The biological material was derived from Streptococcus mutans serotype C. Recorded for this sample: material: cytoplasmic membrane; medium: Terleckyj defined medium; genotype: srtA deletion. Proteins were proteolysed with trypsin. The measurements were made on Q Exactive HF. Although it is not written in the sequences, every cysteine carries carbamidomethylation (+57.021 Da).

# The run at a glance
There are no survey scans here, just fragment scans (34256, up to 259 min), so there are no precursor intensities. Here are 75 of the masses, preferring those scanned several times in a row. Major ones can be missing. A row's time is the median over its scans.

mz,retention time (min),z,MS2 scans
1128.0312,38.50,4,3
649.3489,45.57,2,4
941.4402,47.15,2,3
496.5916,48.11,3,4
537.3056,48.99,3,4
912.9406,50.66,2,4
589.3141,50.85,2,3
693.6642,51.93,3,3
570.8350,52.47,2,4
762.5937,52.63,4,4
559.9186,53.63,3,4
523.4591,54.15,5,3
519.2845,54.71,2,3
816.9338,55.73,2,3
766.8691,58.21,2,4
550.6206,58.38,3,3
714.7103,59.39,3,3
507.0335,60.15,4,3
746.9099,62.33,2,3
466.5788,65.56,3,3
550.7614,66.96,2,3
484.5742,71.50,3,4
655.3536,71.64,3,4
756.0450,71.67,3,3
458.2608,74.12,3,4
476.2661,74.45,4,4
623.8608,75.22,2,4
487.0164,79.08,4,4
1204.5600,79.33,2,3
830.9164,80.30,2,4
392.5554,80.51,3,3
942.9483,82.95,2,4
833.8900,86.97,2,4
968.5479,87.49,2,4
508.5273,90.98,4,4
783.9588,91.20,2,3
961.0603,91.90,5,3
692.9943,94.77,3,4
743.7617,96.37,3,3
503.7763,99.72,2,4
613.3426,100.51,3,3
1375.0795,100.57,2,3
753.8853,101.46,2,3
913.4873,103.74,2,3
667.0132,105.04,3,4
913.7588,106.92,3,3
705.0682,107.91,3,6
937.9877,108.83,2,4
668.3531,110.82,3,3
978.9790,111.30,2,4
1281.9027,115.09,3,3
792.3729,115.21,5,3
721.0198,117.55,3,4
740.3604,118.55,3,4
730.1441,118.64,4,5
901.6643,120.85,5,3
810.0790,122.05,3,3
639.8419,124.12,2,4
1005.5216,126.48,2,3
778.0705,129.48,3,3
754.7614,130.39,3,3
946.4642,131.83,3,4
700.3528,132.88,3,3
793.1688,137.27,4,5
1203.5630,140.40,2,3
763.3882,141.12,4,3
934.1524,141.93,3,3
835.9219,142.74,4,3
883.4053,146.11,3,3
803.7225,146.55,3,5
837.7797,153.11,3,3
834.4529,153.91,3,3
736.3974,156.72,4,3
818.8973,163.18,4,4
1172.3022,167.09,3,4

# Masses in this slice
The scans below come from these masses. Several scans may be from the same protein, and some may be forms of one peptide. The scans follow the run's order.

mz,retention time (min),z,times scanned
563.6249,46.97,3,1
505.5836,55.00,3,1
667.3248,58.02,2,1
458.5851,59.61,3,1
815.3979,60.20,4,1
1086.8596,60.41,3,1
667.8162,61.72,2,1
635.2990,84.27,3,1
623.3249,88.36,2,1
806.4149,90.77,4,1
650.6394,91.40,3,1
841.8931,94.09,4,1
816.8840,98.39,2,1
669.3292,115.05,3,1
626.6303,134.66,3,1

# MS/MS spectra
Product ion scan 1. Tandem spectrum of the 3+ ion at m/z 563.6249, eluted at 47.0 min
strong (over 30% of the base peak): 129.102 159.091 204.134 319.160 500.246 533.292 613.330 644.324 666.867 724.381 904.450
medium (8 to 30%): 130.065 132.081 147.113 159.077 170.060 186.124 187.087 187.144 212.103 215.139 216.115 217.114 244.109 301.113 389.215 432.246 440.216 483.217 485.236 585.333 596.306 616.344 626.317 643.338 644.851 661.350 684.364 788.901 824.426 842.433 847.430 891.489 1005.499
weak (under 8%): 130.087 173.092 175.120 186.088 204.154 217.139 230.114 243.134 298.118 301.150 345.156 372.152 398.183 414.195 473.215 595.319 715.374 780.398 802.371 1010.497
Candidates, best first: {"KADGQLATGWQTIDGK": "99%"}
Ions assigned: 159.09 Imm-W, 204.13 y2, 533.29 y5, 319.16 y3, 500.25 b5, 613.33 b6, 644.32 y6-NH3, 129.10 y1-H2O, 904.45 y8, 661.35 y6, 483.22 b5-NH3, 1005.50 y9, 684.36 b7, 432.25 y4, 847.43 y7, 643.34 y6-H2O, 215.14 TI internal, 842.43 b9, 824.43 b9-H2O, 244.11 GW internal, 301.11 DGQ internal, 216.12 GW-CO internal, 212.10 QT-H2O internal, 186.12 y2-H2O, 147.11 y1, 585.33 a6, 596.31 b6-NH3, 159.08 TG internal, 187.14 TI-CO internal, 1010.50 b10-H2O, 186.09 GQ internal, 595.32 y11^2+, 473.22 TGWQ internal, 345.16 TGW internal, 301.15 y3-H2O, 372.15 ADGQ internal, 230.11 QT internal, 130.09 y1-NH3, 173.09 AT internal, 414.20 DGQL internal

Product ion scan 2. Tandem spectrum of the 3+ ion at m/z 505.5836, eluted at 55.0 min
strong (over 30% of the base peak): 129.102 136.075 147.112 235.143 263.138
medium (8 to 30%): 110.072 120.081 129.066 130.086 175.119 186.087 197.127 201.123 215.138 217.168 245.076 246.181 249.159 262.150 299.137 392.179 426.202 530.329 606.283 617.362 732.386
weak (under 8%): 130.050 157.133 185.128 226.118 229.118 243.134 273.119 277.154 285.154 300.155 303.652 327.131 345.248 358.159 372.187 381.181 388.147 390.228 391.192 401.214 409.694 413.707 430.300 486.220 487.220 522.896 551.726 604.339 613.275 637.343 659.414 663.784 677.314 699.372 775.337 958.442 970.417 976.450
Candidates, best first: {"VYYLDEDSGQVVK": "99%"}
Ions assigned: 136.08 Imm-Y, 147.11 y1, 129.10 y1-H2O, 235.14 a2, 263.14 b2, 617.36 y6, 130.09 y1-NH3, 530.33 y5, 246.18 y2, 426.20 b3, 249.16 YL-CO internal, 732.39 y7, 299.14 YY-CO internal, 392.18 YLD internal, 186.09 GQ internal, 201.12 LD-CO internal, 245.08 DE internal, 229.12 LD internal, 285.15 GQV internal, 345.25 y3, 358.16 LDE internal, 327.13 YY internal, 277.15 YL internal, 372.19 SGQV internal, 273.12 SGQ internal, 958.44 y9-H2O, 976.45 y9, 388.15 DSGQ internal

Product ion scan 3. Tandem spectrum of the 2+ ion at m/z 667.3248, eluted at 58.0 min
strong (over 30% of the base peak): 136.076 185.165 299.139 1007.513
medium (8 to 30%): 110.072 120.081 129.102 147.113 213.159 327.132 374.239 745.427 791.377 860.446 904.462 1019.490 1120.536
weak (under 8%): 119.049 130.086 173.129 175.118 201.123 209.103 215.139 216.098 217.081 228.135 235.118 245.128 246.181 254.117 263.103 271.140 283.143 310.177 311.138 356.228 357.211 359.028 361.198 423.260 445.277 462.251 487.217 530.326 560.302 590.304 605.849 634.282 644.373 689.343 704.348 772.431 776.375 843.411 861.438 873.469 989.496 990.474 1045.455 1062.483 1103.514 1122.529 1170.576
Candidates, best first: {"YYFDTNGVQVK": "99%"}
Ions assigned: 136.08 Imm-Y, 299.14 a2, 1007.51 y9, 129.10 y1-H2O, 860.45 y8, 120.08 Imm-F, 374.24 y3, 327.13 b2, 147.11 y1, 283.14 YF-CO internal, 530.33 y5, 357.21 y3-NH3, 356.23 y3-H2O, 644.37 y6, 130.09 y1-NH3, 1170.58 y10, 246.18 y2, 217.08 DT internal, 228.14 VQ internal, 989.50 y9-H2O, 311.14 YF internal, 843.41 y8-NH3, 271.14 NGV internal, 216.10 TN internal, 263.10 FD internal
Probably mixed in: IKFYIATVGNNSEDAQVK, 3+, precursor 666.35. Ions: 445.28 y4, 560.30 y5, 689.34 y6, 776.38 y7

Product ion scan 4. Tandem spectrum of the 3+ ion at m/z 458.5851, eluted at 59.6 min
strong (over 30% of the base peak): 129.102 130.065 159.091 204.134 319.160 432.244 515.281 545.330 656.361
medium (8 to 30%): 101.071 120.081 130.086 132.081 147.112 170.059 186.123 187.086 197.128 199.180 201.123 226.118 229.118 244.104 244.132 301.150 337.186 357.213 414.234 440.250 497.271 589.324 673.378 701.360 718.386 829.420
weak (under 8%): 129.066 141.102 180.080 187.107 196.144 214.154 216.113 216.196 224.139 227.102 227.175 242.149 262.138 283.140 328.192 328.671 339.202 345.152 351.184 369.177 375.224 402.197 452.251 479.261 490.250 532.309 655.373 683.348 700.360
Candidates, best first: {"KDLTGWQIIDGK": "99%"}
Ions assigned: 159.09 Imm-W, 204.13 y2, 319.16 y3, 432.24 y4, 545.33 y5, 129.10 y1-H2O, 515.28 b5, 656.36 y6-NH3, 301.15 y3-H2O, 101.07 Imm-Q, 701.36 b6, 147.11 y1, 199.18 II-CO internal, 497.27 b5-H2O, 244.13 b2, 186.12 y2-H2O, 357.21 b3, 440.25 b4-H2O, 130.09 y1-NH3, 414.23 y4-H2O, 829.42 b7, 226.12 b2-H2O, 229.12 DL internal, 201.12 DL-CO internal, 351.18 b6^2+, 328.19 y6-H2O^2+, 683.35 b6-H2O, 214.15 QI-CO internal, 655.37 y6-H2O, 227.18 II internal, 187.11 y2-NH3, 339.20 b3-H2O, 242.15 QI internal, 227.10 b2-NH3

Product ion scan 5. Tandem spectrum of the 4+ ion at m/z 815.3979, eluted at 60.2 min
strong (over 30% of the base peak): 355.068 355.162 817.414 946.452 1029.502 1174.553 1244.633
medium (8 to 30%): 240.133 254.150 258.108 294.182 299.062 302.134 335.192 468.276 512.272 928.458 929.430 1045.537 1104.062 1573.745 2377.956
Candidates, best first: {"LTATVQESSEQPITEAPAADSSVENNSANAVK": "60%"}
Ions assigned: 946.45 y9, 817.41 y8, 355.16 EQP internal, 1174.55 b11, 512.27 PITEA internal, 1573.75 y16, 302.13 TEA internal, 240.13 APA internal, 929.43 y9-NH3, 1045.54 y10, 468.28 b5-H2O, 928.46 y9-H2O, 258.11 QE internal

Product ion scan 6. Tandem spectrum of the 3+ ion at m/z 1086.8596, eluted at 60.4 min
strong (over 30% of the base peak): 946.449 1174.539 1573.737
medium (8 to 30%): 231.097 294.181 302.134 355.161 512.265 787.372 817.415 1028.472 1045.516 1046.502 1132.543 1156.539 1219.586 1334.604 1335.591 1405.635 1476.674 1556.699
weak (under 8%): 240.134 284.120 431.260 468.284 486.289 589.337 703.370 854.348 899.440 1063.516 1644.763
Candidates, best first: {"LTATVQESSEQPITEAPAADSSVENNSANAVK": "99%"}
Ions assigned: 1573.74 y16, 1174.54 b11, 946.45 y9, 1219.59 y12, 1334.60 y13, 1132.54 y11, 1405.64 y14, 787.37 y16^2+, 817.42 y8, 1556.70 y16-NH3, 1156.54 b11-H2O, 1045.52 y10, 512.27 PITEA internal, 231.10 TE internal, 1476.67 y15, 302.13 TEA internal, 355.16 EQP internal, 1028.47 b10-H2O, 1046.50 b10, 486.29 b5, 240.13 APA internal, 468.28 b5-H2O, 899.44 b9-H2O, 431.26 y4, 589.34 y6, 1644.76 y17, 703.37 y7, 284.12 TEA-H2O internal

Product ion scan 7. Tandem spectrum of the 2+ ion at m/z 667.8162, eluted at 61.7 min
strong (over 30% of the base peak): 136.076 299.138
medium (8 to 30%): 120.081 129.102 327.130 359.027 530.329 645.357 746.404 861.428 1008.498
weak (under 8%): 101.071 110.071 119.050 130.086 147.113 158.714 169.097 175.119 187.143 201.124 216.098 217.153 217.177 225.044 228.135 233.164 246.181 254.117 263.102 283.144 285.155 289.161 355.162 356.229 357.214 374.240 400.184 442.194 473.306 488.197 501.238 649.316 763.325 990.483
Relative to scan 3, the neutral mass is about 0.98 Da heavier. Recurring here: scan 3's b2, y1, y2, y3 and y5. Moved by the same mass: scan 3's y6 to 645.36, y8 to 861.43, y9 to 1008.50.
Candidates, best first: {"YYFDTN[+0.9840]GVQVK": "99%"}
Ions assigned: 136.08 Imm-Y, 299.14 a2, 1008.50 y9, 120.08 Imm-F, 746.40 y7, 861.43 y8, 530.33 y5, 129.10 y1-H2O, 645.36 y6, 327.13 b2, 357.21 y3-NH3, 374.24 y3, 147.11 y1, 356.23 y3-H2O, 246.18 y2, 228.14 VQ internal, 285.16 GVQ internal, 130.09 y1-NH3, 263.10 FD internal, 990.48 y9-H2O, 101.07 Imm-Q, 473.31 y4, 400.18 N[+0.9840]GVQ internal

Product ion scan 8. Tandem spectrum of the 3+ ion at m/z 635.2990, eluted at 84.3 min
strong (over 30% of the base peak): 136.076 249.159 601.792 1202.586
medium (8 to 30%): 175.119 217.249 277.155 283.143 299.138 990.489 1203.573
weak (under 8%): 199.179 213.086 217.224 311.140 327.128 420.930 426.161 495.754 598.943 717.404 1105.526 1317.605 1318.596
Candidates, best first: {"IYYFDPDSGELWKDR": "99%"}
Ions assigned: 136.08 Imm-Y, 249.16 a2, 1202.59 y10, 601.79 y10^2+, 283.14 YF-CO internal, 277.16 b2, 175.12 y1, 1105.53 y9, 495.75 y8^2+, 717.40 y5, 1317.61 y11, 213.09 DP internal, 311.14 YF internal

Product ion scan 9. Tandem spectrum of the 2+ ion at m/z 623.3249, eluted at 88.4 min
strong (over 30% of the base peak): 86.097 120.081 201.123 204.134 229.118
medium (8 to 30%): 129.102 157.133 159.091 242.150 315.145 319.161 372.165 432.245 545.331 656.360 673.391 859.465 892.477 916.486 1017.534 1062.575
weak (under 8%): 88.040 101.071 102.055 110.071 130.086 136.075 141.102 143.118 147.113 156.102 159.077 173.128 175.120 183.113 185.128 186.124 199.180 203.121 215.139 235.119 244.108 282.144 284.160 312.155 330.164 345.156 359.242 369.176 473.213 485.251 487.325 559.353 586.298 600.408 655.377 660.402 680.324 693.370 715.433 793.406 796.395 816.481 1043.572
Against scan 4, the neutral mass is about 128.10 Da lighter. The peaks in common include scan 4's y1, y2, y3, y4 and y5. Shifted by that mass: scan 4's b3 to 229.12 (b2 here).
Candidates, best first: {"DLTGWQIIDGK": "99%"}
Ions assigned: 201.12 a2, 86.10 Imm-L/I, 229.12 b2, 204.13 y2, 129.10 y1-H2O, 319.16 y3, 916.49 y8, 432.25 y4, 1017.53 y9, 159.09 Imm-W, 545.33 y5, 673.39 y6, 372.17 GWQ internal, 859.47 y7, 656.36 y6-NH3, 242.15 QI internal, 315.15 WQ internal, 130.09 y1-NH3, 330.16 b3, 147.11 y1, 101.07 Imm-Q, 485.25 GWQI internal, 369.18 b4-H2O, 345.16 TGW internal, 186.12 y2-H2O, 473.21 TGWQ internal, 655.38 y6-H2O, 312.16 b3-H2O, 244.11 GW internal, 88.04 a1, 215.14 LT internal, 159.08 TG internal, 796.40 b7-H2O
Probably mixed in: KTVPTTFEFTDIAGIVK, 3+, precursor 623.01. Ions: 487.33 y5, 600.41 y6, 715.43 y7, 816.48 y8

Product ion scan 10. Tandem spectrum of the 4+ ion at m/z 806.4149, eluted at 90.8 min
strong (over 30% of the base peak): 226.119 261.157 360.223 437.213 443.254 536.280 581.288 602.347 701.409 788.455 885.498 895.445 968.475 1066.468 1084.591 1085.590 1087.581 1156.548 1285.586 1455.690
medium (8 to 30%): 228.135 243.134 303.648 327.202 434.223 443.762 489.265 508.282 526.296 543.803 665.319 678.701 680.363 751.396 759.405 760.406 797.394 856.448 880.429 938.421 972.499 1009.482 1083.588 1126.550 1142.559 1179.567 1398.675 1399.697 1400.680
Candidates, best first: {"GEIHVETGDQIIYHPVFISDSPSVLEVNK": "99%"}
Ions assigned: 885.50 y8, 788.46 y7, 602.35 y5, 261.16 y2, 536.28 b5, 1087.58 y10, 437.21 b4, 968.48 b17^2+, 443.25 y8^2+, 1066.47 b10, 360.22 y3, 581.29 b11-H2O^2+, 701.41 y6, 1455.69 b13, 489.27 y4, 938.42 b9, 665.32 b6, 1179.57 b11, 243.13 EI internal

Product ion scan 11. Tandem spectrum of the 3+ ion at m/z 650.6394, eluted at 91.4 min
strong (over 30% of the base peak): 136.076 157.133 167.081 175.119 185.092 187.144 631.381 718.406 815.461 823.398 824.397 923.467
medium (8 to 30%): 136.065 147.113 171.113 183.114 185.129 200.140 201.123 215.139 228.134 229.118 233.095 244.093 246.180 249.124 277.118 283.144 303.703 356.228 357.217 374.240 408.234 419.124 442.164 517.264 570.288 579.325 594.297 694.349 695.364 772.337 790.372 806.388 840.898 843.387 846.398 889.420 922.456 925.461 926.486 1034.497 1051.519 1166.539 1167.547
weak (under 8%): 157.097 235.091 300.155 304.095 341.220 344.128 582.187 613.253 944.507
Candidates, best first: {"IDGMDYYFEPSSGIQVK isolated at M+1": "99%"}
Ions assigned: 815.46 y8, 136.08 Imm-Y, 718.41 y7, 631.38 y6, 926.49 y9-H2O, 408.23 y8^2+, 229.12 b2, 201.12 a2, 147.11 y1, 356.23 y3-H2O, 357.22 y3-NH3, 570.29 PSSGIQ internal, 419.12 DGMD internal, 442.16 DYY internal, 374.24 y3, 246.18 y2, 341.22 IQV internal, 944.51 y9, 304.10 DGM internal

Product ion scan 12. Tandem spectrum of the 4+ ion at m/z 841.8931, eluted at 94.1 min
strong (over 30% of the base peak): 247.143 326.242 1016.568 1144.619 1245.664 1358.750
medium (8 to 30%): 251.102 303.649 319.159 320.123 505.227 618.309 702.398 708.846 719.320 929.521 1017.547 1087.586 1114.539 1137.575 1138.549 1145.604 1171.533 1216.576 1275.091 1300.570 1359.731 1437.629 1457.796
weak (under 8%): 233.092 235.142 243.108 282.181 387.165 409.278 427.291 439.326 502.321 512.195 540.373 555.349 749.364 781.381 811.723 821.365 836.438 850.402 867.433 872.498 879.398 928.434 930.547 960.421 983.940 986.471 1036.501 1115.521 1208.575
Candidates, best first: {"FVYSSYADPLHYENIKHEGWFYLGEDGK": "90%"}
Ions assigned: 247.14 b2, 505.23 y5, 1216.58 y20^2+, 1171.53 y10, 319.16 y3, 1300.57 y11, 1437.63 y12, 618.31 y6, 719.32 y12^2+, 928.43 y8
Probably mixed in: IIVITGASGGLAEEIIK, 2+, precursor 842.50. Ions: 326.24 b3, 439.33 b4, 502.32 y4, 540.37 b5, 702.40 y6, 872.50 y8, 929.52 y9, 1087.59 y11, 1144.62 y12, 1245.66 y13, 1358.75 y14

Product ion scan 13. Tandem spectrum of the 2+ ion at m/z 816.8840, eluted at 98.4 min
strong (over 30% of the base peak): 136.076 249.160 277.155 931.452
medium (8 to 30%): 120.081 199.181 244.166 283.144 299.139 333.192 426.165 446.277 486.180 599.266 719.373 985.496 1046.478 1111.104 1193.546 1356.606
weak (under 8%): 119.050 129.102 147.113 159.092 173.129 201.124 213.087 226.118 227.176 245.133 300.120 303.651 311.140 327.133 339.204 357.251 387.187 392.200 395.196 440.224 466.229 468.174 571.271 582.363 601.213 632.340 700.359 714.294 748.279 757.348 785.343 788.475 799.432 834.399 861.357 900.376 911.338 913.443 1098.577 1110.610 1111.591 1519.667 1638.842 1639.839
Relative to scan 8, the neutral mass is about 271.12 Da lighter. The peaks in common include scan 8's b2. Moved by the same mass, divided by the ion's charge: scan 8's y5 to 446.28 (y3 here), y9 to 834.40 (y7 here), y10 to 931.45 (y8 here), y10^2+ to 466.23 (y8^2+ here), y11 to 1046.48 (y9 here).
Candidates, best first: {"IYYFDPDSGELWK": "99%"}
Ions assigned: 136.08 Imm-Y, 931.45 y8, 249.16 a2, 277.16 b2, 719.37 y6, 1193.55 y10, 1046.48 y9, 283.14 YF-CO internal, 1356.61 y11, 599.27 PDSGEL internal, 299.14 YY-CO internal, 426.17 YFD internal, 486.18 PDSGE internal, 333.19 y2, 120.08 Imm-F, 446.28 y3, 147.11 y1, 129.10 y1-H2O, 327.13 YY internal, 311.14 YF internal, 632.34 y5, 834.40 y7, 913.44 y8-H2O, 159.09 Imm-W, 213.09 DP internal, 387.19 SGEL internal, 466.23 y8^2+, 300.12 PDS internal, 1519.67 y12

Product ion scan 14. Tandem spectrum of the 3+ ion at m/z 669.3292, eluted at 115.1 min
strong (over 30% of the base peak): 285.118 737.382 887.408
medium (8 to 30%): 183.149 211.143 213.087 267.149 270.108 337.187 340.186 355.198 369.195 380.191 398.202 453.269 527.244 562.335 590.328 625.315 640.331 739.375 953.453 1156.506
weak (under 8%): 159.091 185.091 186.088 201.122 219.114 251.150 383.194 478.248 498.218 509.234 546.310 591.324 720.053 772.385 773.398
Candidates, best first: {"KMAFFFDPDGLPLELHE": "99%"}
Ions assigned: 737.38 y6, 285.12 y2, 887.41 b7, 270.11 PDG internal, 1156.51 b10, 183.15 LP-CO internal, 590.33 PLELH internal, 398.20 y3, 213.09 DP internal, 640.33 y5, 527.24 y4, 340.19 PLE internal, 211.14 LP internal, 453.27 LPLE internal, 369.20 y6^2+, 625.32 b5, 380.19 y3-H2O, 772.39 b6, 478.25 b4, 509.23 y4-H2O, 383.19 PDGL internal, 185.09 DP-CO internal, 219.11 AF internal, 251.15 LH internal

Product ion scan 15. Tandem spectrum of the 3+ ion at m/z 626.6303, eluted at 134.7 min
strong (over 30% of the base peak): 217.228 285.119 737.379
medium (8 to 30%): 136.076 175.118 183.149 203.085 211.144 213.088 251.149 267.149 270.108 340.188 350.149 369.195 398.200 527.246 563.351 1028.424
Against scan 14, this peptide measures about 128.10 Da lighter. Recurring here: that scan's y2, y3, y4, y6 and y6^2+. Moved by the same mass: that scan's b4 to 350.15 (b3 here), b10 to 1028.42 (b9 here).
Candidates, best first: {"MAFFFDPDGLPLELHE": "90%"}
Ions assigned: 737.38 y6, 285.12 y2, 270.11 PDG internal, 369.20 y6^2+, 527.25 y4, 183.15 LP-CO internal, 251.15 LH internal, 350.15 b3, 340.19 PLE internal, 1028.42 b9, 398.20 y3, 213.09 DP internal, 203.09 b2, 211.14 LP internal

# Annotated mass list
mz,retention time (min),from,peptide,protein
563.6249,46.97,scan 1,KADGQLATGWQTIDGK,gbpA
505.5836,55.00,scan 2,VYYLDEDSGQVVK,gbpA
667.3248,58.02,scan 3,YYFDTNGVQVK,gbpA
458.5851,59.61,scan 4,KDLTGWQIIDGK,gbpA
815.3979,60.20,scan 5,LTATVQESSEQPITEAPAADSSVENNSANAVK (uncertain),"gbpA, if the peptide is right"
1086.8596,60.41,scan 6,LTATVQESSEQPITEAPAADSSVENNSANAVK,gbpA
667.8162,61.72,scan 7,YYFDTN[+0.9840]GVQVK,gbpA
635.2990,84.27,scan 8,IYYFDPDSGELWKDR,gbpA
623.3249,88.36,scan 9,DLTGWQIIDGK,gbpA
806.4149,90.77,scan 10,GEIHVETGDQIIYHPVFISDSPSVLEVNK,gbpA
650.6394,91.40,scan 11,IDGMDYYFEPSSGIQVK isolated at M+1,gbpA
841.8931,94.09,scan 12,FVYSSYADPLHYENIKHEGWFYLGEDGK,gbpA
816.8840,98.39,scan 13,IYYFDPDSGELWK,gbpA
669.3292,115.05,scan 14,KMAFFFDPDGLPLELHE,Glyoxalase (A0A0D6A7M2)
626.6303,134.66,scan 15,MAFFFDPDGLPLELHE,Glyoxalase (A0A0D6A7M2)

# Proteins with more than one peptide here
- Scans 1, 2, 3, 4, 6, 7, 8, 9, 10, 11, 12 and 13: 11 peptides of Glucan-binding protein A (gbpA, A0A060N4E7). These scans cover residues 52-83, 174-189, 202-273, 286-296, 366-382, 392-404 and 435-446 of its 564 residues. Scan 5 may belong here too.
- Scans 14 and 15: 2 peptides of Glyoxalase (IGS65_002710, A0A0D6A7M2). These scans cover residues 118-134 of its 134 residues.